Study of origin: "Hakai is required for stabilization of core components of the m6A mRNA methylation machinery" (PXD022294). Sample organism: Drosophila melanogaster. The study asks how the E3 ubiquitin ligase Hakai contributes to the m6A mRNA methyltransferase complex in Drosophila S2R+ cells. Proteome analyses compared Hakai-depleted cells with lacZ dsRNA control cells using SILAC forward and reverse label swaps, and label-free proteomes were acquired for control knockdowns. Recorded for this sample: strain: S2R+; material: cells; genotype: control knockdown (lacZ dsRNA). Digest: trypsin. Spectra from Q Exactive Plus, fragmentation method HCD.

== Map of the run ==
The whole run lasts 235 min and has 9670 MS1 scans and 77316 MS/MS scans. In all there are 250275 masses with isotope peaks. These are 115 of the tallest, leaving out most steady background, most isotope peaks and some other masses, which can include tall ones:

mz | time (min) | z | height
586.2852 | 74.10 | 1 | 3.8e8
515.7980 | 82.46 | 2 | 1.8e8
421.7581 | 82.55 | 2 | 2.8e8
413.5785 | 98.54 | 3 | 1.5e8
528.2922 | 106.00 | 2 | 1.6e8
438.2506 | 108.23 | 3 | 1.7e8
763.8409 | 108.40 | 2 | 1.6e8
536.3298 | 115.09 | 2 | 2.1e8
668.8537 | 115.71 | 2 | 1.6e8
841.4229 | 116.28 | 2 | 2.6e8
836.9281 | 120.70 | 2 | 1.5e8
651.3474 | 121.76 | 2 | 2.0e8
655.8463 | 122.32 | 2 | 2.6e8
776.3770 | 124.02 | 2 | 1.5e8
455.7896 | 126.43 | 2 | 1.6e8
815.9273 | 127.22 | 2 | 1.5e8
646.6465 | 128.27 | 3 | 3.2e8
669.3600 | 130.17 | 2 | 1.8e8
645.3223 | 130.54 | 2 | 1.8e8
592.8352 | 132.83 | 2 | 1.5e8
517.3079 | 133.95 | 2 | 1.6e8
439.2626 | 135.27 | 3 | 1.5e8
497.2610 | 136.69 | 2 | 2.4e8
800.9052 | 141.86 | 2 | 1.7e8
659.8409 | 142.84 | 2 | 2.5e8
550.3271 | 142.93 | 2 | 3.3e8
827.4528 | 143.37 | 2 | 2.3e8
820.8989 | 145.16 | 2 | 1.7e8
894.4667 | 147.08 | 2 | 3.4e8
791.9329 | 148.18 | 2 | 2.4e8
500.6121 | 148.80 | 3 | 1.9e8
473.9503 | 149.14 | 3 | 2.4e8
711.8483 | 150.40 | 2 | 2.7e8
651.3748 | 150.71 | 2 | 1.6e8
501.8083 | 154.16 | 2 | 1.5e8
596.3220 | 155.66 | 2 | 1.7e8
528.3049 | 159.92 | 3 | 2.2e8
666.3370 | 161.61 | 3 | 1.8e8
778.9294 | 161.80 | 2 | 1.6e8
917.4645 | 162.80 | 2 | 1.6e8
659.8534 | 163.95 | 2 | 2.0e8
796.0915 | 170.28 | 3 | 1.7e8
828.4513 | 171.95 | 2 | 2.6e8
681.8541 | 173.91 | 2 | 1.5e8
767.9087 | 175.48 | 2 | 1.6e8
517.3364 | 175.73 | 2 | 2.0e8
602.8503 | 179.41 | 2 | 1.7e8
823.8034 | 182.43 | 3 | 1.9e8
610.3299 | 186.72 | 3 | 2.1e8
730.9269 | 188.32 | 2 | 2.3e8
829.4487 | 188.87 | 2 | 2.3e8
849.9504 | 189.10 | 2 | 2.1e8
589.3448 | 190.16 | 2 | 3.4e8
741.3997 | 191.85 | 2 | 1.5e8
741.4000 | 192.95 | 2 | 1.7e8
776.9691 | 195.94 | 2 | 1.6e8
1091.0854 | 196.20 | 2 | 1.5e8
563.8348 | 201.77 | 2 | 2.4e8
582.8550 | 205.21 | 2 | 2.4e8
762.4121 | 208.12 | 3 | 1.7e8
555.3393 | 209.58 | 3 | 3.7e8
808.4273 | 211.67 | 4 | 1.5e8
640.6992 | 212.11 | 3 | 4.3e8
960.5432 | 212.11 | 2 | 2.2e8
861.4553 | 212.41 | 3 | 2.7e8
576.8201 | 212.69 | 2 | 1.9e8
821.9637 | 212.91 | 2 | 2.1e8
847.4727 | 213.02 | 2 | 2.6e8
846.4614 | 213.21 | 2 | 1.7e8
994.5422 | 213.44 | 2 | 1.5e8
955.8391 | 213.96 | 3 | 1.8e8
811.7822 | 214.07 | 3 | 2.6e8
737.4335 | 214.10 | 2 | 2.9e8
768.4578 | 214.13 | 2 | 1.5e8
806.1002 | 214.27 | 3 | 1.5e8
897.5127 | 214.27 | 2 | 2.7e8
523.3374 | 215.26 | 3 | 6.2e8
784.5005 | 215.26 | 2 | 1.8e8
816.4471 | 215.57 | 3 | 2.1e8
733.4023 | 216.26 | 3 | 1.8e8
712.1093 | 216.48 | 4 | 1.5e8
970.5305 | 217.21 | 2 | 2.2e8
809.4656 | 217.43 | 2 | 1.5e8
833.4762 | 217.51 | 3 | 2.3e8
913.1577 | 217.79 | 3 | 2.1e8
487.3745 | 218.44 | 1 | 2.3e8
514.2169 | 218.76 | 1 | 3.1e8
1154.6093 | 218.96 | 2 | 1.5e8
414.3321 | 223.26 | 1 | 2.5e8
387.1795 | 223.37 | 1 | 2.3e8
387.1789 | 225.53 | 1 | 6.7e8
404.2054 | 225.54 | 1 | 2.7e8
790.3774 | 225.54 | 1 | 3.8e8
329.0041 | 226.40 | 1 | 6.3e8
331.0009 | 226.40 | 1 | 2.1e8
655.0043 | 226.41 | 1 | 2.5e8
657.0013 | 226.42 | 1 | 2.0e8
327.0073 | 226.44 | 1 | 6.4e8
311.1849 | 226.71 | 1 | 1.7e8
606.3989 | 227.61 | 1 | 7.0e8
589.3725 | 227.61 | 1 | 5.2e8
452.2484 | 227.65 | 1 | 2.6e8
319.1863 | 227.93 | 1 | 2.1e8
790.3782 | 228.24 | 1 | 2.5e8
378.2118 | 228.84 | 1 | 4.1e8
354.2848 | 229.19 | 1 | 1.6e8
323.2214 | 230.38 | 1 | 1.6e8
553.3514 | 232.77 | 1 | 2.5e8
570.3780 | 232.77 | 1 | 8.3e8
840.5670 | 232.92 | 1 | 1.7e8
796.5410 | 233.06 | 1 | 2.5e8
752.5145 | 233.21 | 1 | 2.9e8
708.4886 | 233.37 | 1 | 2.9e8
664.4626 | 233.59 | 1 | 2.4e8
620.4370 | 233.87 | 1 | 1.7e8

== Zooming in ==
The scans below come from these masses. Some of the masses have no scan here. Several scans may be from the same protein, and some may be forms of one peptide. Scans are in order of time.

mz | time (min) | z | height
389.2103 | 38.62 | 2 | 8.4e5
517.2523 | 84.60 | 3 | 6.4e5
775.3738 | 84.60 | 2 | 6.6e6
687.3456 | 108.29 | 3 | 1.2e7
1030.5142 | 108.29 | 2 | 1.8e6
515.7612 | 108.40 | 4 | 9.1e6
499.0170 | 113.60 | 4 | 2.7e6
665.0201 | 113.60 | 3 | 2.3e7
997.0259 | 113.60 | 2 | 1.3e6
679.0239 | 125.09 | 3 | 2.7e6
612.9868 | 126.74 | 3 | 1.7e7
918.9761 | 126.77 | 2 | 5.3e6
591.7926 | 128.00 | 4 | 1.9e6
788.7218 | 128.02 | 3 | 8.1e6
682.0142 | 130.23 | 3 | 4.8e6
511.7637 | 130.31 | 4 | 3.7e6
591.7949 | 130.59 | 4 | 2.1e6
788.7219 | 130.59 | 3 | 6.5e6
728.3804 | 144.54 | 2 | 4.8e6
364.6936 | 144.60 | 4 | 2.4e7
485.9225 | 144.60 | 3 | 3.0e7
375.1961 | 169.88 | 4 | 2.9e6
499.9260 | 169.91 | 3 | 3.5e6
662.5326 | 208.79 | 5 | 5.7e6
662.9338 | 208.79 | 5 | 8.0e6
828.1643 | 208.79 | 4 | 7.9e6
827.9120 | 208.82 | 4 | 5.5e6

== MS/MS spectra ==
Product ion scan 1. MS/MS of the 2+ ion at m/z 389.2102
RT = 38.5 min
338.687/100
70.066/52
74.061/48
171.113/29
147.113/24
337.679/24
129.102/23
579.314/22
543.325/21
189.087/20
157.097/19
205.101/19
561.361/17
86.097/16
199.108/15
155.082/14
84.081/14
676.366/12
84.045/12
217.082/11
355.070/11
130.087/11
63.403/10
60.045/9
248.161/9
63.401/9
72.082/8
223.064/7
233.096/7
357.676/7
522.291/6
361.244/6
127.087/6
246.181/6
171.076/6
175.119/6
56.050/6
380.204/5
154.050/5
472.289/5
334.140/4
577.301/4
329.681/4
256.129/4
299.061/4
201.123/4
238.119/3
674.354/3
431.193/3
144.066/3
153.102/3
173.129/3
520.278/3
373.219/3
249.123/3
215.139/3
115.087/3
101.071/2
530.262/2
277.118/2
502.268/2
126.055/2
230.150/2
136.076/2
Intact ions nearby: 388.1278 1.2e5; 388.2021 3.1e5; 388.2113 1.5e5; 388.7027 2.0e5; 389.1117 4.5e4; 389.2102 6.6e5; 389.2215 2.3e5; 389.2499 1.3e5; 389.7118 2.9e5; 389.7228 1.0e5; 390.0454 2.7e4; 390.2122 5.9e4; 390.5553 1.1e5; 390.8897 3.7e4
Match: TMAVTPR picked at isotope +2 (likely, 70%); alternatively IGMDLTK (unlikely, 5%)
More than one peptide fits the precursor and some of the fragments.
Marked peaks under the best match: imm. P at 70.066; imm. V at 72.082; a1 at 74.061; y1 at 175.119; a2 at 205.101; b2 at 233.096; y3 at 373.219; y4 at 472.289; y5 at 543.325

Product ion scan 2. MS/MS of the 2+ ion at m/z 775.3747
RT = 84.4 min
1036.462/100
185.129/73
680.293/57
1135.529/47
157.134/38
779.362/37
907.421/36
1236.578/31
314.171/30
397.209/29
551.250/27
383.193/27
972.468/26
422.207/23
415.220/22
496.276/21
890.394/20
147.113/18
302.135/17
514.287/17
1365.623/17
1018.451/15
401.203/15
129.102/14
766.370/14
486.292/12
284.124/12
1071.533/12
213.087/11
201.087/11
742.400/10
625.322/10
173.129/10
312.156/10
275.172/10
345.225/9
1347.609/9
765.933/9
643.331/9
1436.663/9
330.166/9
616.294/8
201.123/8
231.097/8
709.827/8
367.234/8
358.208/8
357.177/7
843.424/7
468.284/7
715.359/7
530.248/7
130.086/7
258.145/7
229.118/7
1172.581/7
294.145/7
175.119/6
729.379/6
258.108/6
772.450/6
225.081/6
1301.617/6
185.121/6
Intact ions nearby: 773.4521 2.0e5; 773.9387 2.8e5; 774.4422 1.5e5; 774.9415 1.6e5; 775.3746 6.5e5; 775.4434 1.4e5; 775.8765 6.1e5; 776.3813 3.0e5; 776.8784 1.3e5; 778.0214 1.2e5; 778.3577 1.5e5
Match: IAETVEQVEEM(+15.99)QK (confident, 99%)
Marked peaks: y1-H2O at 129.102; y1-NH3 at 130.086; y1 at 147.113; a2 at 157.134; int TV-CO at 173.129; b2 at 185.129; int AE at 201.087; int TV at 201.123; int ET-H2O at 213.087; int VE at 229.118; int ET at 231.097; int EQ at 258.108; y2-NH3 at 258.145; y2 at 275.172; int AET-H2O at 284.124; int AET at 302.135; int ETV-H2O at 312.156; b3 at 314.171; int ETV at 330.166; int VEQ at 357.177; y3-CH4SO at 358.208; b4-H2O at 397.209; int AETV at 401.203; b4 at 415.220; y3 at 422.207; a5 at 486.292; b5-H2O at 496.276; b5 at 514.287; y4 at 551.250; y5-CH4SO at 616.294; b6-H2O at 625.322; b6 at 643.331; y5 at 680.293; y12-H2O^2 at 709.827; y6-CH4SO at 715.359; precursor-H2O^2 at 766.370; y6 at 779.362; y7-CH4SO at 843.424; y7-NH3 at 890.394; y7 at 907.421; y8-CH4SO at 972.468; y8-H2O at 1018.451; y8 at 1036.462; y9-CH4SO at 1071.533; y9 at 1135.529; y10-CH4SO at 1172.581; y10 at 1236.578; y11-CH4SO at 1301.617; y11-H2O at 1347.609; y11 at 1365.623; y12 at 1436.663

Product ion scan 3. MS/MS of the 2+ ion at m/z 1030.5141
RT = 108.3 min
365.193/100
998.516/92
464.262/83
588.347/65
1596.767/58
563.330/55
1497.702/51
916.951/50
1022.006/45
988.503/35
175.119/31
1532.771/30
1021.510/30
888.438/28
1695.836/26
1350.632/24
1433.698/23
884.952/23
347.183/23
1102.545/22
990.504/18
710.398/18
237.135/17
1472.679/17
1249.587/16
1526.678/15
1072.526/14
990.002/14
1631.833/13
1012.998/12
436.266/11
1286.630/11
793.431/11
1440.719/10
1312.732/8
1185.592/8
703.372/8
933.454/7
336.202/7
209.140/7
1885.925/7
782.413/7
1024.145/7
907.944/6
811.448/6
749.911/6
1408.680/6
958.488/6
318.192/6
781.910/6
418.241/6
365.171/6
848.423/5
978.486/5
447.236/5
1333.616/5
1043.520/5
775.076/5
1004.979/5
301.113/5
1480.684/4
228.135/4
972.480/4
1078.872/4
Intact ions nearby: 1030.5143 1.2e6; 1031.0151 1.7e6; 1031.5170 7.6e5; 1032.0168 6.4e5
Match: NLHVVFTM(+15.99)NPSTDGLKDR (confident, 99%)
Marked peaks: y1 at 175.119; int HV-CO at 209.140; b2 at 228.135; int HV at 237.135; int HVV at 336.202; b3-H2O at 347.183; b3 at 365.193; y3 at 418.241; a4 at 436.266; b4-NH3 at 447.236; b4 at 464.262; b5 at 563.330; y5 at 588.347; y6 at 703.372; b6 at 710.398; b7-H2O at 793.431; b7 at 811.448; y15^2 at 848.423; y16-CH4SO^2 at 884.952; y16-H2O^2 at 907.944; y16^2 at 916.951; b8 at 958.488; y9 at 988.503; precursor-CH4SO^2 at 998.516; precursor-H2O^2 at 1021.510; precursor-NH3^2 at 1022.006; b9 at 1072.526; y10 at 1102.545; y11-CH4SO at 1185.592; y11 at 1249.587; y12-CH4SO at 1286.630; y12-NH3 at 1333.616; y12 at 1350.632; b13-CH4SO at 1408.680; y13-CH4SO at 1433.698; b13 at 1472.679; y13-NH3 at 1480.684; y13 at 1497.702; y14-CH4SO at 1532.771; y14 at 1596.767; y15-CH4SO at 1631.833; y15 at 1695.836; b17 at 1885.925

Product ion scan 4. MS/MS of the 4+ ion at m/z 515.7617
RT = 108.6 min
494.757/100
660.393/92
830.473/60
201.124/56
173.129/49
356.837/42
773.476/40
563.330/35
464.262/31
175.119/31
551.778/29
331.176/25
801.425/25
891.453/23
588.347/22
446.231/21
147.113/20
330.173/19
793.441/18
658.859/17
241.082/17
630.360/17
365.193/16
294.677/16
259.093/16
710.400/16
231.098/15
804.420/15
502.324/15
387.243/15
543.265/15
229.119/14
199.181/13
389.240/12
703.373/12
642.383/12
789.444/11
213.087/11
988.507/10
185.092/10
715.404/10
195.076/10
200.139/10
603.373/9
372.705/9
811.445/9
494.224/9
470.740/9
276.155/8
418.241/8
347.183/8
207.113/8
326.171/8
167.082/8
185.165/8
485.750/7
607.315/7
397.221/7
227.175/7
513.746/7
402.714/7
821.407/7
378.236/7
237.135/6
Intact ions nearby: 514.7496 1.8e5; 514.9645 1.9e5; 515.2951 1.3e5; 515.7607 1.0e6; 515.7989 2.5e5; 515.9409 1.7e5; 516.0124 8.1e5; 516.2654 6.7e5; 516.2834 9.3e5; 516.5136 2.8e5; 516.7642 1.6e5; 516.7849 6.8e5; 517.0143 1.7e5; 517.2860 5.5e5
Same neutral mass as scan 3, in a different charge state and at about the same time. Recurring here: scan 3's b5, b6, b7, y1, y3, y5, y6 and y9.
Match: NLHVVFTM(+15.99)NPSTDGLKDR (confident, 99%)
Marked peaks: int PS-H2O at 167.082; y1 at 175.119; int PS at 185.092; a2 at 200.139; int HV at 237.135; y5^2 at 294.677; y9^3 at 330.173; b3-H2O at 347.183; b3 at 365.193; b7-H2O^2 at 397.221; y7^2 at 402.714; y3 at 418.241; y8^2 at 446.231; b4 at 464.262; b8-H2O^2 at 470.740; y9-H2O^2 at 485.750; y9^2 at 494.757; y10-NH3^2 at 543.265; y10^2 at 551.778; b5 at 563.330; y5 at 588.347; y6 at 703.373; b6 at 710.400; b7-H2O at 793.441; y7 at 804.420; b7 at 811.445; y8 at 891.453; y9 at 988.507
Probably mixed in: EEIGTLLEK (2+), giving y1 at 147.113; b2 at 259.093; y2 at 276.155; y3 at 389.240; y4 at 502.324; y5 at 603.373; y6 at 660.393; y7 at 773.476

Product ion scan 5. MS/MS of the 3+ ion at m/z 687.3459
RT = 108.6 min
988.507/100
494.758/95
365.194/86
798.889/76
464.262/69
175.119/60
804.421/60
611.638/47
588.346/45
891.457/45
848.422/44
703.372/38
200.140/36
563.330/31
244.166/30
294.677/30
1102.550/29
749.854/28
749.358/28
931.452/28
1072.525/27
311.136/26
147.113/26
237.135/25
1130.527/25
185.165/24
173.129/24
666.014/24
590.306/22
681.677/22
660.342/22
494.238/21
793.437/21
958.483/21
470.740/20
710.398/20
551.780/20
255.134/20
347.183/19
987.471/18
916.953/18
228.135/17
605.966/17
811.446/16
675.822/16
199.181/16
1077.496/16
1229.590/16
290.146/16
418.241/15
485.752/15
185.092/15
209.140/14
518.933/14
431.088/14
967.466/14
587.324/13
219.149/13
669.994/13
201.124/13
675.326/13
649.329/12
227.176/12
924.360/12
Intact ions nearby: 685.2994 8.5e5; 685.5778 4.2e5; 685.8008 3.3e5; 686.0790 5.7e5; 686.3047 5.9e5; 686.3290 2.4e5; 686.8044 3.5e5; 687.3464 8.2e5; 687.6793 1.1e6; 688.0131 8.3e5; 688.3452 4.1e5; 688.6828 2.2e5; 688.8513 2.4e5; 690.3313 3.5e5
Same neutral mass as scan 4, in a different charge state and at about the same time. The peaks in common include scan 4's y5, y5^2, y6, y7, y8, y9, y9^2 and y10^2.
Match: NLHVVFTM(+15.99)NPSTDGLKDR (confident, 99%)
Marked peaks: y1 at 175.119; int PS at 185.092; a2 at 200.140; int HV-CO at 209.140; b2 at 228.135; int HV at 237.135; y2 at 290.146; y5^2 at 294.677; b3-H2O at 347.183; b3 at 365.194; y3 at 418.241; b4 at 464.262; b8-H2O^2 at 470.740; y9-H2O^2 at 485.752; y9^2 at 494.758; y10^2 at 551.780; b5 at 563.330; y5 at 588.346; y16^3 at 611.638; y17^3 at 649.329; precursor-CH4SO^3 at 666.014; y12^2 at 675.822; precursor-NH3^3 at 681.677; y6 at 703.372; b6 at 710.398; y13^2 at 749.358; y13^2+i at 749.854; b7-H2O at 793.437; y14^2 at 798.889; y7 at 804.421; b7 at 811.446; y15^2 at 848.422; y8 at 891.457; y16^2 at 916.953; b8 at 958.483; y9 at 988.507; b9 at 1072.525; y10 at 1102.550

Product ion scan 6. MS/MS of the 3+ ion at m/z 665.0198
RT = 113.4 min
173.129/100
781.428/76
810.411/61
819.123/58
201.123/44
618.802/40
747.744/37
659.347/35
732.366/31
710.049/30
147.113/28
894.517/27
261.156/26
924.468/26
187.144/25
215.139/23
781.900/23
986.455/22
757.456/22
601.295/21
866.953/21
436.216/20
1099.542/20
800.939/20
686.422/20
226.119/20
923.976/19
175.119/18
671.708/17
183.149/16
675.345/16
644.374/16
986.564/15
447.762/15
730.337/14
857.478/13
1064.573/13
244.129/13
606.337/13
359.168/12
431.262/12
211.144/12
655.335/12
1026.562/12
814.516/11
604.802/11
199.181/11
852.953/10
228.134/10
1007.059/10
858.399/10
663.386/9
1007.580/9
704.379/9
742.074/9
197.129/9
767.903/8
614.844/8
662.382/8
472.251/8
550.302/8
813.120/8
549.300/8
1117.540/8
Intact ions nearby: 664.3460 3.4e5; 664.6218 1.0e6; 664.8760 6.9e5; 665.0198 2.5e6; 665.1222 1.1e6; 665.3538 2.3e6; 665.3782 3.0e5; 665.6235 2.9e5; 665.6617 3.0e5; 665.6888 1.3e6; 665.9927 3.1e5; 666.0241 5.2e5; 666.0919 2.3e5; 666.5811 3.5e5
Match: RSDLEEQQLHLNVGLNK (confident, 99%)
Marked peaks: y1 at 147.113; y2-NH3 at 244.129; y2 at 261.156; b3 at 359.168; y4 at 431.262; y8^2 at 447.762; b4 at 472.251; b5 at 601.295; b10^2 at 618.802; y6 at 644.374; precursor-NH3^3 at 659.347; b11^2 at 675.345; b6 at 730.337; b12^2 at 732.366; y7 at 757.456; b13^2 at 781.900; b14^2 at 810.411; b7 at 858.399; b15^2 at 866.953; y8 at 894.517; b16^2 at 923.976; b8 at 986.455; b9 at 1099.542

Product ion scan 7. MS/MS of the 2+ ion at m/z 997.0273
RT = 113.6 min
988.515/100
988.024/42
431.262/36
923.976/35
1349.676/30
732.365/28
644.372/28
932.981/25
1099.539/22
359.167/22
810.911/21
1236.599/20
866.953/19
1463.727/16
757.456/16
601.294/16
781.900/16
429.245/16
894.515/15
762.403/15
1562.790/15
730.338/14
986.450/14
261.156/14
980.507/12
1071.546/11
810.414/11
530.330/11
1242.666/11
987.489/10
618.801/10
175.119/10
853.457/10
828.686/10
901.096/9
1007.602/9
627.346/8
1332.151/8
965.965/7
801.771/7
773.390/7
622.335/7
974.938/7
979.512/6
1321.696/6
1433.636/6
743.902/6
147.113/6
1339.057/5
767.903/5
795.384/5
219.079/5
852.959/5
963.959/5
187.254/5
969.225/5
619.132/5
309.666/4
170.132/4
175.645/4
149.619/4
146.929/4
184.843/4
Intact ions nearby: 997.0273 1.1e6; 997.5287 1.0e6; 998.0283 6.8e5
The same neutral mass as scan 6, at another charge and at about the same time. The peaks in common include scan 6's b15^2, b16^2, y1, y2, y4, y6, y7 and y8.
Match: RSDLEEQQLHLNVGLNK (confident, 99%)
Marked peaks: y1 at 147.113; y2 at 261.156; b3 at 359.167; y4 at 431.262; y5 at 530.330; b5 at 601.294; b10^2 at 618.801; y6-NH3 at 627.346; y6 at 644.372; b6 at 730.338; b12^2 at 732.365; y7 at 757.456; b13-NH3^2 at 773.390; b13^2 at 781.900; b14^2 at 810.414; b15^2 at 866.953; y8 at 894.515; b16^2 at 923.976; b8 at 986.450; precursor-H2O^2 at 988.024; precursor-NH3^2 at 988.515; y9 at 1007.602; a9 at 1071.546; b9 at 1099.539; b10 at 1236.599; b11 at 1349.676; b12 at 1463.727; b13 at 1562.790

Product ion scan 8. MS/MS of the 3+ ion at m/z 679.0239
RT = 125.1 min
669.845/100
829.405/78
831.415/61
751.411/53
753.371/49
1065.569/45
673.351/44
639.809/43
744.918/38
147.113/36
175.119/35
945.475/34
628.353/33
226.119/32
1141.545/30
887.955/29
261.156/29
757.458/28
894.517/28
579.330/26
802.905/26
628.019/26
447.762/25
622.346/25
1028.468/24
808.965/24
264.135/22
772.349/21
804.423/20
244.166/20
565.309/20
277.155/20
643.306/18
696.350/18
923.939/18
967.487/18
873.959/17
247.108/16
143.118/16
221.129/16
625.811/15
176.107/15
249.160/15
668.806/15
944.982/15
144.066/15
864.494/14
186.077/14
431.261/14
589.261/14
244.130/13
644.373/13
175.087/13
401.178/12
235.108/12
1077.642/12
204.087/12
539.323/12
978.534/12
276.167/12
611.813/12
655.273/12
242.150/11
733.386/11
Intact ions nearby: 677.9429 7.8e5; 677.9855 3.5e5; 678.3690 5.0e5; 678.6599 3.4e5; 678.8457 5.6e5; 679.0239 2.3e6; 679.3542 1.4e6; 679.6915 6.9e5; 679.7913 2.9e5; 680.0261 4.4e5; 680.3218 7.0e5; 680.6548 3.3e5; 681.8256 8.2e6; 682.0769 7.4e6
Match: (+42.01)-RSDLEEQQLHLNVGLNK (possible, 40%)
Marked peaks: y1 at 147.113; y2-NH3 at 244.130; y2 at 261.156; b3 at 401.178; y4 at 431.261; y8^2 at 447.762; b10^2 at 639.809; b5 at 643.306; y6 at 644.373; precursor-NH3^3 at 673.351; b11^2 at 696.350; b12^2 at 753.371; y7 at 757.458; b6 at 772.349; b13^2 at 802.905; b14^2 at 831.415; b15^2 at 887.955; y8 at 894.517; b16^2 at 944.982; b8 at 1028.468; b9 at 1141.545

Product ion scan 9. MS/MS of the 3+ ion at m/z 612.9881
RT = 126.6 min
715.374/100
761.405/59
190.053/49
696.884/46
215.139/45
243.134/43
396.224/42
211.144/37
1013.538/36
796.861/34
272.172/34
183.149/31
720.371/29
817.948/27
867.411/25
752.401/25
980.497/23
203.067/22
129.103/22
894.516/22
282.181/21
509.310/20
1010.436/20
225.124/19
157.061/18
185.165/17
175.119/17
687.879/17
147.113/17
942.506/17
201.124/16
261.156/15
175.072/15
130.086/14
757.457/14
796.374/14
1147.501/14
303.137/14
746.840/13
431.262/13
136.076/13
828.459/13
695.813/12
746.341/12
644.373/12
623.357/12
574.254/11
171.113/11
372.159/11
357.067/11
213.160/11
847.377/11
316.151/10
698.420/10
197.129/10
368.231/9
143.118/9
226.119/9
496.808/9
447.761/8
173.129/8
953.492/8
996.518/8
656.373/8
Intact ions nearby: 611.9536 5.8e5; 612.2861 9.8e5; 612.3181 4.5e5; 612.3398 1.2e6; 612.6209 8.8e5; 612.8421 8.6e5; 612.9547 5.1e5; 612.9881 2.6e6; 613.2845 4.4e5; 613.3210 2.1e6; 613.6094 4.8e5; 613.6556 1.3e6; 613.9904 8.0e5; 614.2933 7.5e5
Relative to scan 6, this peptide measures about 156.10 Da lighter. Recurring here: scan 6's y1, y2, y4, y6, y7, y8 and y8^2. Moved by the same mass: that scan's b3 to 203.067 (b2 here), b4 to 316.151 (b3 here).
Match: SDLEEQQLHLNVGLNK (confident, 99%)
Marked peaks: y1-H2O at 129.103; y1-NH3 at 130.086; y1 at 147.113; a2 at 175.072; b2 at 203.067; y2 at 261.156; b3 at 316.151; y4 at 431.262; y8^2 at 447.761; y6 at 644.373; y12-H2O^2 at 687.879; y12^2 at 696.884; y13-H2O^2 at 752.401; y7 at 757.457; y13^2 at 761.405; y14^2 at 817.948; y8 at 894.516

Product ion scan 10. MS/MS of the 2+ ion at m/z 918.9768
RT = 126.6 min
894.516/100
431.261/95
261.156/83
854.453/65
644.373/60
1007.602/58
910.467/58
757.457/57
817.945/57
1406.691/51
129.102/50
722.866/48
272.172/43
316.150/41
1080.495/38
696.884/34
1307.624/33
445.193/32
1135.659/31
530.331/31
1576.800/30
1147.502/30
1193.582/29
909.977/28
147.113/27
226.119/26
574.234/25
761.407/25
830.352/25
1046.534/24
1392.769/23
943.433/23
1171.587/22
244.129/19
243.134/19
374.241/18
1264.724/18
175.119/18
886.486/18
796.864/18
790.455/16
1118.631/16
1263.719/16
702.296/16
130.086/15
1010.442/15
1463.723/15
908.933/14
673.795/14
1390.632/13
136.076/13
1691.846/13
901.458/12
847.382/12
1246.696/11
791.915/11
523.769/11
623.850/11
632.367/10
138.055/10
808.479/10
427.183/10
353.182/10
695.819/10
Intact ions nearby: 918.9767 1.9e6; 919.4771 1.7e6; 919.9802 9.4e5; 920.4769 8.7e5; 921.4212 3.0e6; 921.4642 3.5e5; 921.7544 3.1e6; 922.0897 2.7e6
The same neutral mass as scan 9, in a different charge state and at about the same time. Shared peaks include scan 9's y2, y4, y6, y7, y8, y12^2, y13^2 and y14^2.
Match: SDLEEQQLHLNVGLNK (confident, 99%)
Marked peaks: y1-H2O at 129.102; y1-NH3 at 130.086; y1 at 147.113; int LE at 243.134; y2-NH3 at 244.129; y2 at 261.156; b3 at 316.150; y3 at 374.241; b4-H2O at 427.183; y4 at 431.261; b4 at 445.193; y5 at 530.331; b5 at 574.234; y11-NH3^2 at 623.850; y11^2 at 632.367; y6 at 644.373; y12^2 at 696.884; b6 at 702.296; y7 at 757.457; y13^2 at 761.407; y14^2 at 817.945; b7 at 830.352; y8 at 894.516; precursor-H2O^2 at 909.977; precursor-NH3^2 at 910.467; b8 at 943.433; y9 at 1007.602; b9 at 1080.495; y10-NH3 at 1118.631; y10 at 1135.659; b10 at 1193.582; y11-NH3 at 1246.696; y11 at 1263.719; y11+i at 1264.724; b11 at 1307.624; y12 at 1392.769; b12 at 1406.691; b13 at 1463.723; b14 at 1576.800

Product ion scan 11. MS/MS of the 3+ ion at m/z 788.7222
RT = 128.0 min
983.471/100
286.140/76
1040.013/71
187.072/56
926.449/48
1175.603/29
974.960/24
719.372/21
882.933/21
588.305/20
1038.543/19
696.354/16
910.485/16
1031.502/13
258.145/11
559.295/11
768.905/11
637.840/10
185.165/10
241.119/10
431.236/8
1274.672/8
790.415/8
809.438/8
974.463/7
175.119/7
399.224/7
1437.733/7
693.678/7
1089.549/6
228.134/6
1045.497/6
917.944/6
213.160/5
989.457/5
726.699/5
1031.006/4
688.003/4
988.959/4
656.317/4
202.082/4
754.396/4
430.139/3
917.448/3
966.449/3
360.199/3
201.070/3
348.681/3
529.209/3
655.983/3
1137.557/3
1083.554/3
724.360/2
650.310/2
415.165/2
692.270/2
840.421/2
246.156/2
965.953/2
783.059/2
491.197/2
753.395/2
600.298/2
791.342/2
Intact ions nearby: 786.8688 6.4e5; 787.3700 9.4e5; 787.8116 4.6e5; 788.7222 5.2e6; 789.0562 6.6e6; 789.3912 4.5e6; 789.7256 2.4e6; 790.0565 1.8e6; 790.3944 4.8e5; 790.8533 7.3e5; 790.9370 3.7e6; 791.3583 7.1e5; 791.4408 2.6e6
Match: DAVINSC(+125.05)VYVHQTLHQANAR (confident, 99%)
Marked peaks: y1 at 175.119; int VI-CO at 185.165; b2 at 187.072; int NS at 202.082; int VI at 213.160; int IN at 228.134; y2 at 246.156; a3 at 258.145; b3 at 286.140; y6^2 at 348.681; y3 at 360.199; b4 at 399.224; int SC(+125.05)V at 415.165; int NSC(+125.05) at 430.139; y4 at 431.236; int C(+125.05)VY at 491.197; int NSC(+125.05)V at 529.209; y5 at 559.295; y10^2 at 588.305; b6 at 600.298; y11^2 at 637.840; y17^3 at 693.678; y6 at 696.354; y12^2 at 719.372; y18^3 at 726.699; y13^2 at 768.905; y7 at 809.438; y14^2 at 882.933; y8 at 910.485; y15-H2O^2 at 917.448; y15-NH3^2 at 917.944; y15^2 at 926.449; y16-H2O^2 at 974.463; y16-NH3^2 at 974.960; y16^2 at 983.471; y17-H2O^2 at 1031.006; y17-NH3^2 at 1031.502; y9 at 1038.543; y17^2 at 1040.013; y18^2 at 1089.549; y10 at 1175.603; y11 at 1274.672; y12 at 1437.733

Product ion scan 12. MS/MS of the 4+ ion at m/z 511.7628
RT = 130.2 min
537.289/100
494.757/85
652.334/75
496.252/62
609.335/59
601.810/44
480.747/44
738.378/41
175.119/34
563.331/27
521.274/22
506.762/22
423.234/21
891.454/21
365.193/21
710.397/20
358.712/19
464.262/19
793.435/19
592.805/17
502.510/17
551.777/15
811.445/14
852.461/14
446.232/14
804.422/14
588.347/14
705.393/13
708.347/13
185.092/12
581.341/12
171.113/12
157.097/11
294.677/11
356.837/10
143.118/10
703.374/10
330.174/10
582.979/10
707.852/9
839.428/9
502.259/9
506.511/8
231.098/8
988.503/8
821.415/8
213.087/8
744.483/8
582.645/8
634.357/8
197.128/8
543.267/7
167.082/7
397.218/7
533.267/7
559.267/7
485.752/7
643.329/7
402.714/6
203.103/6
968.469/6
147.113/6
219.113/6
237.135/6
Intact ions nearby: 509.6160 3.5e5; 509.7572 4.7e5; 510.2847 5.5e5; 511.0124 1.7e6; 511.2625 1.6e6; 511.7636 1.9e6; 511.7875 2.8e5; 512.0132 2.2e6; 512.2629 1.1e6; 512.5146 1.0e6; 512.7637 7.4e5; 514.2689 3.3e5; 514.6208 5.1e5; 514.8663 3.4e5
Compared with scan 3, the neutral mass is about 15.99 Da lighter. The peaks in common include scan 3's b4, b5, b6, b7, y1, y5, y6 and y9.
Match: NLHVVFTMNPSTDGLKDR (confident, 99%)
Marked peaks: y1 at 175.119; y5^2 at 294.677; y9^3 at 330.174; b3 at 365.193; b7-H2O^2 at 397.218; y7^2 at 402.714; y8^2 at 446.232; b4 at 464.262; y9-H2O^2 at 485.752; y9^2 at 494.757; y10-NH3^2 at 543.267; y10^2 at 551.777; b5 at 563.331; y5 at 588.347; y6 at 703.374; b6 at 710.397; b7-H2O at 793.435; y7 at 804.422; b7 at 811.445; y8 at 891.454; y9 at 988.503

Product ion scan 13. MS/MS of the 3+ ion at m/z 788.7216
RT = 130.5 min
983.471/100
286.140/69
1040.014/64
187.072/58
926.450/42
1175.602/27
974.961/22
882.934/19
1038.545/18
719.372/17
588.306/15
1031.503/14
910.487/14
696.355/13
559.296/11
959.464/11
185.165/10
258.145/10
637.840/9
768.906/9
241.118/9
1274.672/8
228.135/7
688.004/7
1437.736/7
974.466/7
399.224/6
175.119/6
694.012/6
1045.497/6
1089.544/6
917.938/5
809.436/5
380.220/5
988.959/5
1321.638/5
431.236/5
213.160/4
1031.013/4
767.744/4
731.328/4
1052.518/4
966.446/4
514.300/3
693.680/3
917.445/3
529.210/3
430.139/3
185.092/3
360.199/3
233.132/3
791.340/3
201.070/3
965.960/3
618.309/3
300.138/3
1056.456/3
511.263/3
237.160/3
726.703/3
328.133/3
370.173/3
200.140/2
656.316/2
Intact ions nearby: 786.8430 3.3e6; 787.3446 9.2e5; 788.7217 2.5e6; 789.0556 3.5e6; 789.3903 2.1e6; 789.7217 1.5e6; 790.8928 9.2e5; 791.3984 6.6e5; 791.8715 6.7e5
Same precursor as scan 11, but 3 min later. The peaks in common include scan 11's y13^2, y14^2, y15^2, y16^2, y17^2, y17^3, y18^2 and y18^3.
Match: DAVINSC(+125.05)VYVHQTLHQANAR (confident, 99%)
Marked peaks: y1 at 175.119; int VI-CO at 185.165; b2 at 187.072; int IN-CO at 200.140; int VI at 213.160; int IN at 228.135; a3 at 258.145; b3 at 286.140; int C(+125.05)V-CO at 300.138; int C(+125.05)V at 328.133; y3 at 360.199; b4 at 399.224; int NSC(+125.05) at 430.139; y4 at 431.236; y9-NH3^2 at 511.263; int NSC(+125.05)V at 529.210; y5 at 559.296; y10^2 at 588.306; y11^2 at 637.840; y17^3 at 693.680; y17^3+i at 694.012; y6 at 696.355; y12^2 at 719.372; y18^3 at 726.703; y13^2 at 768.906; y7 at 809.436; y14^2 at 882.934; y8 at 910.487; y15-H2O^2 at 917.445; y15-NH3^2 at 917.938; y15^2 at 926.450; y16-H2O^2 at 974.466; y16-NH3^2 at 974.961; y16^2 at 983.471; y17-H2O^2 at 1031.013; y17-NH3^2 at 1031.503; y9 at 1038.545; y17^2 at 1040.014; y18^2 at 1089.544; y10 at 1175.602; y11 at 1274.672; y12 at 1437.736

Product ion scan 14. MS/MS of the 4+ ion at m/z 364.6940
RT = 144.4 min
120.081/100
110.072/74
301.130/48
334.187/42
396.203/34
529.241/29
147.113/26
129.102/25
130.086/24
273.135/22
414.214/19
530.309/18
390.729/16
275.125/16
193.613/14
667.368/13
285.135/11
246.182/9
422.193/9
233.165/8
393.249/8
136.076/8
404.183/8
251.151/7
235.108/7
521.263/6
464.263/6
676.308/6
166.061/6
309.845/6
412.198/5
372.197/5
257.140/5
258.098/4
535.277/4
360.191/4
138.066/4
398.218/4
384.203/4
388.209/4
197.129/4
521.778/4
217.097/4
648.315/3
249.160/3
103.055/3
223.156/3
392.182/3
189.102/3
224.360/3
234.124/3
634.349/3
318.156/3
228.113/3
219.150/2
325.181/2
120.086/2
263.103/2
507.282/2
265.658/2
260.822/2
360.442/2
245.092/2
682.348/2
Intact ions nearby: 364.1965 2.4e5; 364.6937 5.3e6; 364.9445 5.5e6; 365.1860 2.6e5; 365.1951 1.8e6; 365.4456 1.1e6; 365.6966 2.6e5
Match: HYLDFIHHFVK (confident, 99%)
Marked peaks: imm. H at 110.072; imm. F at 120.081; y1-H2O at 129.102; y1-NH3 at 130.086; imm. Y at 136.076; y1 at 147.113; y3^2 at 197.129; int IH-CO at 223.156; int DF-CO at 235.108; y2 at 246.182; int IH at 251.151; int HF-CO at 257.140; y6^3 at 260.822; int DF at 263.103; y4^2 at 265.658; a2 at 273.135; int HH at 275.125; int HF at 285.135; b2 at 301.130; y7^3 at 309.845; y5^2 at 334.187; precursor-H2O^4 at 360.191; precursor-H2O^4+i at 360.442; int HFV at 384.203; int IHH at 388.209; y6^2 at 390.729; int YLD at 392.182; y3 at 393.249; b3-H2O at 396.203; int FIH at 398.218; b3 at 414.214; int HHF at 422.193; y7^2 at 464.263; int HHFV at 521.263; y8^2 at 521.778; b4 at 529.241; y4 at 530.309; int FIHH at 535.277; a5 at 648.315; y5 at 667.368; b5 at 676.308

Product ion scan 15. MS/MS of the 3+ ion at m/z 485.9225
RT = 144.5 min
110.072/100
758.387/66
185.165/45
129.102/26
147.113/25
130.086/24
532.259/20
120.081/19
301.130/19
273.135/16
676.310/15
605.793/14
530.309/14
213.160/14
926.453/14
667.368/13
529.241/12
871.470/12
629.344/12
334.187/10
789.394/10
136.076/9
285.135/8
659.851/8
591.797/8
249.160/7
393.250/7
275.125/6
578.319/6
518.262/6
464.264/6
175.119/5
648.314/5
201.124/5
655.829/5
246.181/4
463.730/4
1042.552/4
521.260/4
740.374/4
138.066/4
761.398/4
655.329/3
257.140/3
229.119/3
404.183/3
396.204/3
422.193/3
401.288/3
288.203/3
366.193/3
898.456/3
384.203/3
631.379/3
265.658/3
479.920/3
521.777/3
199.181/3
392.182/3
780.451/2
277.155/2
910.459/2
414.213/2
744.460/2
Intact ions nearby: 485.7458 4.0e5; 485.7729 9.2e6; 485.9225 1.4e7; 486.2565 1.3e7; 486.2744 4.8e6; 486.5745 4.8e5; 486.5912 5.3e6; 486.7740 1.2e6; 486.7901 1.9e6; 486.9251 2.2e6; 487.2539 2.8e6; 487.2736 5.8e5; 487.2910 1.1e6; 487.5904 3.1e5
Same neutral mass as scan 14, at another charge and at about the same time. The peaks in common include scan 14's y2, y3, y4, y4^2, y5, y5^2, y7^2 and y8^2.
Match: HYLDFIHHFVK (confident, 99%)
Marked peaks: imm. H at 110.072; imm. F at 120.081; y1-H2O at 129.102; y1-NH3 at 130.086; imm. Y at 136.076; y1 at 147.113; int LD-CO at 201.124; int LD at 229.119; y2 at 246.181; int YL-CO at 249.160; int HF-CO at 257.140; y4^2 at 265.658; a2 at 273.135; int HH at 275.125; int YL at 277.155; int HF at 285.135; b2 at 301.130; y5^2 at 334.187; int HFV at 384.203; int YLD at 392.182; y3 at 393.250; b3-H2O at 396.204; b3 at 414.213; int HHF at 422.193; b7^2 at 463.730; y7^2 at 464.264; precursor-H2O^3 at 479.920; int HHFV at 521.260; y8^2 at 521.777; b4 at 529.241; y4 at 530.309; b8^2 at 532.259; y9^2 at 578.319; b9^2 at 605.793; a5 at 648.314; b10^2 at 655.329; b10^2+i at 655.829; y10^2 at 659.851; y5 at 667.368; b5 at 676.310; a6 at 761.398; y6 at 780.451; b6 at 789.394; a7 at 898.456; b7 at 926.453; y8 at 1042.552

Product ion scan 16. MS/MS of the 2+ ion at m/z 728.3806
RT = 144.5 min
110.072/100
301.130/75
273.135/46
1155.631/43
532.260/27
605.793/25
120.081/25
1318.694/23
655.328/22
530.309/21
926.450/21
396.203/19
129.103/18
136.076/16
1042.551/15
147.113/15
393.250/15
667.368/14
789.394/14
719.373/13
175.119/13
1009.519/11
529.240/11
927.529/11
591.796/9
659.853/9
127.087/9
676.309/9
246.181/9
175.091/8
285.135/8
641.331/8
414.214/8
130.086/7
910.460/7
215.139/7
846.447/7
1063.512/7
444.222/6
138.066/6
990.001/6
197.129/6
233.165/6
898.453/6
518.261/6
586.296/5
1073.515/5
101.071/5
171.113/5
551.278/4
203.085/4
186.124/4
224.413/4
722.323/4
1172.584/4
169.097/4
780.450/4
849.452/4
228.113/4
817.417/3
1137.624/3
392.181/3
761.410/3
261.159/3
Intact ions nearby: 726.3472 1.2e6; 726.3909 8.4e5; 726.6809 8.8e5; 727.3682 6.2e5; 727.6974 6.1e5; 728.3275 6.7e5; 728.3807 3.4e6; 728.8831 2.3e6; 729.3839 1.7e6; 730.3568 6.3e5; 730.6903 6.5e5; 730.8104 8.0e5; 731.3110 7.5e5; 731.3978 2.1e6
The same neutral mass as scan 14, at another charge and at about the same time. Recurring here: that scan's b3, b4, b5, y1, y2, y3, y4 and y5.
Match: HYLDFIHHFVK (confident, 99%)
Marked peaks: imm. H at 110.072; imm. F at 120.081; y1-H2O at 129.103; y1-NH3 at 130.086; imm. Y at 136.076; y1 at 147.113; int FI-CO at 233.165; y2 at 246.181; int FI at 261.159; a2 at 273.135; int HF at 285.135; b2 at 301.130; int YLD at 392.181; y3 at 393.250; b3-H2O at 396.203; b3 at 414.214; b4 at 529.240; y4 at 530.309; b8^2 at 532.260; b9^2 at 605.793; b10^2 at 655.328; y10^2 at 659.853; y5 at 667.368; b5 at 676.309; precursor-H2O^2 at 719.373; y6 at 780.450; b6 at 789.394; a7 at 898.453; b7 at 926.450; y7 at 927.529; y8 at 1042.551; b8 at 1063.512; y9-H2O at 1137.624; y9 at 1155.631; y10 at 1318.694

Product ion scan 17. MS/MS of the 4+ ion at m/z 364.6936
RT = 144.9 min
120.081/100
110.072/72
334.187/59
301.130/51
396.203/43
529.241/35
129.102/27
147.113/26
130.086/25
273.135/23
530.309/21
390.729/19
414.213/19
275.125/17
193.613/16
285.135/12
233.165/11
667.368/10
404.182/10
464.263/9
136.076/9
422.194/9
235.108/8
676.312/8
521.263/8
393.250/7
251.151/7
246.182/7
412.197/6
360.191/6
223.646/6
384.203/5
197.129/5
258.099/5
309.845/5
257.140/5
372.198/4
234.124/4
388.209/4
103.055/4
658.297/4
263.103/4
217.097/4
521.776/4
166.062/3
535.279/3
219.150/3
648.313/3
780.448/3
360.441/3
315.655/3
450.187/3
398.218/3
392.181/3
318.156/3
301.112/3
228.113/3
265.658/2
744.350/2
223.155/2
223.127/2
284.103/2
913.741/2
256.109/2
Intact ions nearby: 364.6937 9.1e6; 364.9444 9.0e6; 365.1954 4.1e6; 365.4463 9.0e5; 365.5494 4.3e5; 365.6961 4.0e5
The same neutral mass as scan 15, in a different charge state and at about the same time. Recurring here: scan 15's y3, y4, y4^2, y5, y5^2, y6, y7^2 and y8^2.
Match: HYLDFIHHFVK (confident, 99%)
Marked peaks: imm. H at 110.072; imm. F at 120.081; y1-H2O at 129.102; y1-NH3 at 130.086; imm. Y at 136.076; y1 at 147.113; y3^2 at 197.129; y5^3 at 223.127; int IH-CO at 223.155; int DF-CO at 235.108; y2 at 246.182; int IH at 251.151; int HF-CO at 257.140; int DF at 263.103; y4^2 at 265.658; a2 at 273.135; int HH at 275.125; int HF at 285.135; b2 at 301.130; y7^3 at 309.845; y5^2 at 334.187; precursor-H2O^4 at 360.191; precursor-NH3^4 at 360.441; int HFV at 384.203; int IHH at 388.209; y6^2 at 390.729; int YLD at 392.181; y3 at 393.250; b3-H2O at 396.203; int FIH at 398.218; b3 at 414.213; int HHF at 422.194; y7^2 at 464.263; int HHFV at 521.263; y8^2 at 521.776; b4 at 529.241; y4 at 530.309; int FIHH at 535.279; a5 at 648.313; b5-H2O at 658.297; y5 at 667.368; b5 at 676.312; y6 at 780.448

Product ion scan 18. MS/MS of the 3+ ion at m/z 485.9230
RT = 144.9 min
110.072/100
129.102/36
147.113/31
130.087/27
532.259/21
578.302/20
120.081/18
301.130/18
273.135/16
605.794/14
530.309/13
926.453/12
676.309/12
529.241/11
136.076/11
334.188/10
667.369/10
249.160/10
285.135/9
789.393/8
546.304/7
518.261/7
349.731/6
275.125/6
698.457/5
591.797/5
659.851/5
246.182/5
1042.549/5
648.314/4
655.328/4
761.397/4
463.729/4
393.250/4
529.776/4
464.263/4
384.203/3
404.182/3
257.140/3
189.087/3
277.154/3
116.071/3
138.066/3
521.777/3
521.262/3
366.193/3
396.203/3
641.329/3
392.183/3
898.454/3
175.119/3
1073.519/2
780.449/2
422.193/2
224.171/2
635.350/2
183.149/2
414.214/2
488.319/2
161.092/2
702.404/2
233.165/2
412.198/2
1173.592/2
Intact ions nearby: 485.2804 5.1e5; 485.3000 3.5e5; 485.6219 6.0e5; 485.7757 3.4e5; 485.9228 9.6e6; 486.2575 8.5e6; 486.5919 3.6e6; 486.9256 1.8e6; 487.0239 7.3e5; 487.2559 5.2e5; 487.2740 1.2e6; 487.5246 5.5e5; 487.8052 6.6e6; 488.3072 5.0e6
The same neutral mass as scan 14, in a different charge state and at about the same time. Recurring here: scan 14's y1, y2, y3, y4, y5, y5^2, y7^2 and y8^2.
Match: HYLDFIHHFVK (confident, 99%)
Marked peaks: imm. H at 110.072; imm. F at 120.081; y1-H2O at 129.102; y1-NH3 at 130.087; imm. Y at 136.076; y1 at 147.113; y2 at 246.182; int YL-CO at 249.160; int HF-CO at 257.140; a2 at 273.135; int HH at 275.125; int YL at 277.154; int HF at 285.135; b2 at 301.130; y5^2 at 334.188; int HFV at 384.203; int YLD at 392.183; y3 at 393.250; b3-H2O at 396.203; b3 at 414.214; int HHF at 422.193; b7^2 at 463.729; y7^2 at 464.263; int HHFV at 521.262; y8^2 at 521.777; b4 at 529.241; y4 at 530.309; b8^2 at 532.259; b9^2 at 605.794; a5 at 648.314; b10^2 at 655.328; y10^2 at 659.851; y5 at 667.369; b5 at 676.309; a6 at 761.397; y6 at 780.449; b6 at 789.393; a7 at 898.454; b7 at 926.453; y8 at 1042.549

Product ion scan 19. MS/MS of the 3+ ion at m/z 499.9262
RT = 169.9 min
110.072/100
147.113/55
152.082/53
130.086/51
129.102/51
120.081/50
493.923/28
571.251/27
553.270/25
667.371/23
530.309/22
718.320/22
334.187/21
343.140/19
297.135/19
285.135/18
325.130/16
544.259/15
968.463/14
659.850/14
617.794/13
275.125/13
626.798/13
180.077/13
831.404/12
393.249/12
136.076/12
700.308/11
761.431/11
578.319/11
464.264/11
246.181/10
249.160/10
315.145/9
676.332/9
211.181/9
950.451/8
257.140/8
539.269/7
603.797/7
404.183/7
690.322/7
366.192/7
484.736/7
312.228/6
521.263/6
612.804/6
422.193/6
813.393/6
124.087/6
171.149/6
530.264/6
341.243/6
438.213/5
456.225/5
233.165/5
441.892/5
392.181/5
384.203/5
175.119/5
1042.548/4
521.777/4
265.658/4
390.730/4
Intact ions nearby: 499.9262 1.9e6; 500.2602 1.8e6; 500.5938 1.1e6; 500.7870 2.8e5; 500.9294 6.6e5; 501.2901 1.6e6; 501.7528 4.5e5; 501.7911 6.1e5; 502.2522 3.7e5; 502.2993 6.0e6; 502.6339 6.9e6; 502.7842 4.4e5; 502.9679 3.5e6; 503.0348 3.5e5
Against scan 18, the neutral mass is about 42.01 Da heavier. The peaks in common include scan 18's y3, y4, y5, y5^2, y7^2, y8, y8^2 and y10^2. Shifted by that mass: scan 18's b2 to 343.140, b3 to 456.225, b4 to 571.251, b5 to 718.320, b6 to 831.404.
Match: (+42.01)-HYLDFIHHFVK (probable, 90%)
Marked peaks: imm. H at 110.072; imm. F at 120.081; y1-H2O at 129.102; y1-NH3 at 130.086; imm. Y at 136.076; y1 at 147.113; a1 at 152.082; b1 at 180.077; y2 at 246.181; int HF-CO at 257.140; y4^2 at 265.658; int HH at 275.125; int HF at 285.135; a2 at 315.145; b2-H2O at 325.130; y5^2 at 334.187; b2 at 343.140; int HFV at 384.203; y6^2 at 390.730; int YLD at 392.181; y3 at 393.249; int HHF at 422.193; b3-H2O at 438.213; b3 at 456.225; y7^2 at 464.264; b7^2 at 484.736; precursor-H2O^3 at 493.923; int HHFV at 521.263; y8^2 at 521.777; y4 at 530.309; b8-H2O^2 at 544.259; b8^2 at 553.270; b4 at 571.251; y9^2 at 578.319; b9-H2O^2 at 617.794; b9^2 at 626.798; y10^2 at 659.850; y5 at 667.371; b10^2 at 676.332; a5 at 690.322; b5-H2O at 700.308; b5 at 718.320; b6-H2O at 813.393; b6 at 831.404; b7-H2O at 950.451; b7 at 968.463; y8 at 1042.548

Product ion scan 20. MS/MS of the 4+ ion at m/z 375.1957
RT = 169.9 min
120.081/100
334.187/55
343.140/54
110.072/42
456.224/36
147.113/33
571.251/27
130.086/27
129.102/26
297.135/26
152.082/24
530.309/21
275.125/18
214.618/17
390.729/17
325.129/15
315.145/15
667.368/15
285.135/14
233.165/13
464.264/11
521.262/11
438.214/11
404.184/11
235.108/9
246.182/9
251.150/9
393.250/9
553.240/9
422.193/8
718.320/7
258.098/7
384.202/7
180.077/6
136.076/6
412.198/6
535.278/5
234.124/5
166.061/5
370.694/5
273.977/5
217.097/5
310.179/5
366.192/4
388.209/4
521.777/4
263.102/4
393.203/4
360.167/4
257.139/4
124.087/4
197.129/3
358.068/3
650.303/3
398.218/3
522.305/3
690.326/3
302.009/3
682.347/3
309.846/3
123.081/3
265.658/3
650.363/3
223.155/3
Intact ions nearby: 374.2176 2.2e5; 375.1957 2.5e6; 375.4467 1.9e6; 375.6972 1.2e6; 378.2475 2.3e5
The same neutral mass as scan 19, at another charge and at about the same time. Recurring here: that scan's y3, y4, y4^2, y5, y5^2, y6^2, y7^2 and y8^2.
Match: (+42.01)-HYLDFIHHFVK (probable, 85%)
Marked peaks: imm. H at 110.072; imm. F at 120.081; y1-H2O at 129.102; y1-NH3 at 130.086; imm. Y at 136.076; y1 at 147.113; a1 at 152.082; b1 at 180.077; y3^2 at 197.129; int IH-CO at 223.155; int DF-CO at 235.108; y2 at 246.182; int IH at 251.150; int HF-CO at 257.139; int DF at 263.102; y4^2 at 265.658; int HH at 275.125; int HF at 285.135; y7^3 at 309.846; a2 at 315.145; b2-H2O at 325.129; y5^2 at 334.187; b2 at 343.140; precursor-H2O^4 at 370.694; int HFV at 384.202; int IHH at 388.209; y6^2 at 390.729; y3 at 393.250; int FIH at 398.218; int HHF at 422.193; b3-H2O at 438.214; b3 at 456.224; y7^2 at 464.264; int HHFV at 521.262; y8^2 at 521.777; y4 at 530.309; int FIHH at 535.278; b4-H2O at 553.240; b4 at 571.251; y5 at 667.368; a5 at 690.326; b5 at 718.320

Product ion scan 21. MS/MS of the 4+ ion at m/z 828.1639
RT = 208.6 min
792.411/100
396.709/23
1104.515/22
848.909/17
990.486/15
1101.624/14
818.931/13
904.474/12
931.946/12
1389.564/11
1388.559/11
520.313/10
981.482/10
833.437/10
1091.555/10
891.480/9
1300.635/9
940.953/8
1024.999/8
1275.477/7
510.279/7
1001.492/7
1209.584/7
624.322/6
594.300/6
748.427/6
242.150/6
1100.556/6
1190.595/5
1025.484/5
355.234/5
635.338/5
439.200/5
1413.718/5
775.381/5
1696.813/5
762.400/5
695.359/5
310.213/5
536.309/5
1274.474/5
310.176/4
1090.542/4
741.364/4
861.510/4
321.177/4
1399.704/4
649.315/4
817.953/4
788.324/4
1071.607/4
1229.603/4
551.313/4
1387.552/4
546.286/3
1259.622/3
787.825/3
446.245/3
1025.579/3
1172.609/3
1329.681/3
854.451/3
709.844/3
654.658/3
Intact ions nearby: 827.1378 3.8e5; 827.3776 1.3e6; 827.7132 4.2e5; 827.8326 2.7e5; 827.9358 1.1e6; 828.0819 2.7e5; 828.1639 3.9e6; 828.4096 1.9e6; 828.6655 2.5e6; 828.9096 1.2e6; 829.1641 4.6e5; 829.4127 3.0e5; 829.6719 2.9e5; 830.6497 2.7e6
Match: VDLEKPNWHAPDFFPSVC(+125.05)PLVPANPTHR picked at isotope +1 (probable, 90%)
Marked peaks: b3-H2O at 310.176; int PLV at 310.213; y7^2 at 396.709; int C(+125.05)PL at 439.200; y8^2 at 446.245; y4 at 510.279; y10^2 at 551.313; y5 at 624.322; y6 at 695.359; b13^2 at 775.381; y7 at 792.411; b14^2 at 848.909; y8 at 891.480; b16-H2O^2 at 931.946; b16^2 at 940.953; b17-H2O^2 at 981.482; b17^2 at 990.486; y10 at 1101.624; b18^2 at 1104.515; b10 at 1190.595; b20^2 at 1209.584; y11 at 1329.681; b14 at 1696.813

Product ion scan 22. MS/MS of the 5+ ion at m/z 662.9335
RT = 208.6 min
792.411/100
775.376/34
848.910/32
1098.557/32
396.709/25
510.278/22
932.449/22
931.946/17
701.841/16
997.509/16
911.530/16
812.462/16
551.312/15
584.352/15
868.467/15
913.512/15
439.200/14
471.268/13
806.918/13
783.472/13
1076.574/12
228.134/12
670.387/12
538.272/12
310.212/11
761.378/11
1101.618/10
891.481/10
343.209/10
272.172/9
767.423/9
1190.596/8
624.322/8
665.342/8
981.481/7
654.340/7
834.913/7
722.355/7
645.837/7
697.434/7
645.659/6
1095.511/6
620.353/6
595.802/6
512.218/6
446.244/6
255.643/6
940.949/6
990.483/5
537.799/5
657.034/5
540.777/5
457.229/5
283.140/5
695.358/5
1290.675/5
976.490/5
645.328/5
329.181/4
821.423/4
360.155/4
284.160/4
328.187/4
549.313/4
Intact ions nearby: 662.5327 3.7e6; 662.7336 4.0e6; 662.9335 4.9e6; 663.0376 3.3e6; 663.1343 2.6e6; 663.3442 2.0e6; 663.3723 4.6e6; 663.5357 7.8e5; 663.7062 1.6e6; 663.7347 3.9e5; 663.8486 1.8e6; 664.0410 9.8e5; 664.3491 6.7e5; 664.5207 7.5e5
Match: VDLEKPNWHAPDFFPSVC(+125.05)PLVPANPTHR picked at isotope +2 (confident, 99%)
Marked peaks: y4^2 at 255.643; int PAN at 283.140; b5-H2O^2 at 284.160; int PLV at 310.212; b3 at 328.187; int PDF at 360.155; y7^2 at 396.709; int C(+125.05)PL at 439.200; y8^2 at 446.244; b4 at 457.229; y4 at 510.278; int PSVC(+125.05) at 512.218; int VC(+125.05)PL at 538.272; y10^2 at 551.312; b10^2 at 595.802; y5 at 624.322; y11^2 at 665.342; y6 at 695.358; b12^2 at 701.841; int PSVC(+125.05)PL at 722.355; b13^2 at 775.376; y7 at 792.411; y14^2 at 806.918; b14^2 at 848.910; y8 at 891.481; b16-H2O^2 at 931.946; b16-H2O^2+i at 932.449; b16^2 at 940.949; b17-H2O^2 at 981.481; b17^2 at 990.483; b18-H2O^2 at 1095.511; y10 at 1101.618; b10 at 1190.596

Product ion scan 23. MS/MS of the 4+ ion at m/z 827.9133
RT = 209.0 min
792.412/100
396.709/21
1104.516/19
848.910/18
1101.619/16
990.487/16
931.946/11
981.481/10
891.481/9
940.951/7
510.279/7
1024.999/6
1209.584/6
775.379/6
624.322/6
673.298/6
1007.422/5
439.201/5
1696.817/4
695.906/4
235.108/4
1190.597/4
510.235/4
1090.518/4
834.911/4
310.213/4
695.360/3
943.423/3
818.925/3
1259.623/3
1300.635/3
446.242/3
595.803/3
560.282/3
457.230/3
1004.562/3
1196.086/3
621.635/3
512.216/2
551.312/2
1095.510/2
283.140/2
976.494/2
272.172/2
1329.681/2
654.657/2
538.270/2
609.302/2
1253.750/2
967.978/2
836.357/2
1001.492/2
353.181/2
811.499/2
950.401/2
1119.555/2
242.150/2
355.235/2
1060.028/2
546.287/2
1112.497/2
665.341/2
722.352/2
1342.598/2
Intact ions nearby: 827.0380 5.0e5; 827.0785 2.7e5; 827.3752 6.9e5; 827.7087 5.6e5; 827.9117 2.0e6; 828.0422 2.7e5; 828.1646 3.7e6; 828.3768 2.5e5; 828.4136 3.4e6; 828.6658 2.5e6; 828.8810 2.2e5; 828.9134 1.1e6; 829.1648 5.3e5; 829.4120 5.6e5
Match: VDLEKPNWHAPDFFPSVC(+125.05)PLVPANPTHR (confident, 99%)
Marked peaks: int PAN at 283.140; int PLV at 310.213; y7^2 at 396.709; int C(+125.05)PL at 439.201; y8^2 at 446.242; b4 at 457.230; y4 at 510.279; int PSVC(+125.05) at 512.216; int VC(+125.05)PL at 538.270; y10^2 at 551.312; b9^2 at 560.282; b10^2 at 595.803; y5 at 624.322; y11^2 at 665.341; y6 at 695.360; int PSVC(+125.05)PL at 722.352; b13^2 at 775.379; y7 at 792.412; b14^2 at 848.910; y8 at 891.481; b16-H2O^2 at 931.946; b16^2 at 940.951; b17-H2O^2 at 981.481; b17^2 at 990.487; y9 at 1004.562; y18^2 at 1060.028; b18-H2O^2 at 1095.510; y10 at 1101.619; b18^2 at 1104.516; b9 at 1119.555; b10 at 1190.597; b20^2 at 1209.584; y11 at 1329.681; b14 at 1696.817

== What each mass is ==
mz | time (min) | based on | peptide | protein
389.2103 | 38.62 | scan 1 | TMAVTPR picked at isotope +2 (uncertain) | Dhc64C, if the peptide is right
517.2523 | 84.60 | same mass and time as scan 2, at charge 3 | IAETVEQVEEM(+15.99)QK | Dhc64C
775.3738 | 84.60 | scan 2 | IAETVEQVEEM(+15.99)QK | Dhc64C
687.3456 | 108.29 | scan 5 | NLHVVFTM(+15.99)NPSTDGLKDR | Dhc64C
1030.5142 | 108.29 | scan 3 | NLHVVFTM(+15.99)NPSTDGLKDR | Dhc64C
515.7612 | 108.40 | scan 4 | NLHVVFTM(+15.99)NPSTDGLKDR | Dhc64C
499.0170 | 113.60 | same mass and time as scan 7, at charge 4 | RSDLEEQQLHLNVGLNK | Dhc64C
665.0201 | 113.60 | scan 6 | RSDLEEQQLHLNVGLNK | Dhc64C
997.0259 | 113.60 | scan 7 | RSDLEEQQLHLNVGLNK | Dhc64C
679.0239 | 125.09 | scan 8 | (+42.01)-RSDLEEQQLHLNVGLNK (only a guess) | Dhc64C, if the peptide is right
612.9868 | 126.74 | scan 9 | SDLEEQQLHLNVGLNK | Dhc64C
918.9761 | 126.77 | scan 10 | SDLEEQQLHLNVGLNK | Dhc64C
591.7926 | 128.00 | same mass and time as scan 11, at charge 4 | DAVINSC(+125.05)VYVHQTLHQANAR | Dhc64C
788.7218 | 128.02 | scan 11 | DAVINSC(+125.05)VYVHQTLHQANAR | Dhc64C
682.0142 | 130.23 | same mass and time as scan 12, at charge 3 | NLHVVFTMNPSTDGLKDR | Dhc64C
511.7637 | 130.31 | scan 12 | NLHVVFTMNPSTDGLKDR | Dhc64C
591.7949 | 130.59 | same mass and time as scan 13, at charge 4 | DAVINSC(+125.05)VYVHQTLHQANAR | Dhc64C
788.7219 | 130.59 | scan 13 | DAVINSC(+125.05)VYVHQTLHQANAR | Dhc64C
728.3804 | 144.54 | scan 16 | HYLDFIHHFVK | Dhc64C
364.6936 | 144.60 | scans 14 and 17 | HYLDFIHHFVK | Dhc64C
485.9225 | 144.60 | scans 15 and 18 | HYLDFIHHFVK | Dhc64C
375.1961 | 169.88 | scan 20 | (+42.01)-HYLDFIHHFVK | Dhc64C
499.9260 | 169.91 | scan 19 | (+42.01)-HYLDFIHHFVK | Dhc64C
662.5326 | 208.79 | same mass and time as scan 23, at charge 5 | VDLEKPNWHAPDFFPSVC(+125.05)PLVPANPTHR | Dhc64C
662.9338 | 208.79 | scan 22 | VDLEKPNWHAPDFFPSVC(+125.05)PLVPANPTHR picked at isotope +2 | Dhc64C
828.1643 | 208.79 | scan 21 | VDLEKPNWHAPDFFPSVC(+125.05)PLVPANPTHR picked at isotope +1 | Dhc64C
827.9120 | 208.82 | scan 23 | VDLEKPNWHAPDFFPSVC(+125.05)PLVPANPTHR | Dhc64C

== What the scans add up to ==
- Scans 2, 3, 4, 5, 6, 7, 9, 10, 11, 12, 13, 14, 15, 16, 17, 18, 19, 20, 21, 22 and 23: 7 peptides of Dynein heavy chain, cytoplasmic (Dhc64C, P37276). These scans cover residues 3046-3063, 3098-3145, 3160-3170 and 3176-3205 of its 4639 residues. Scans 1 and 8 may belong here too.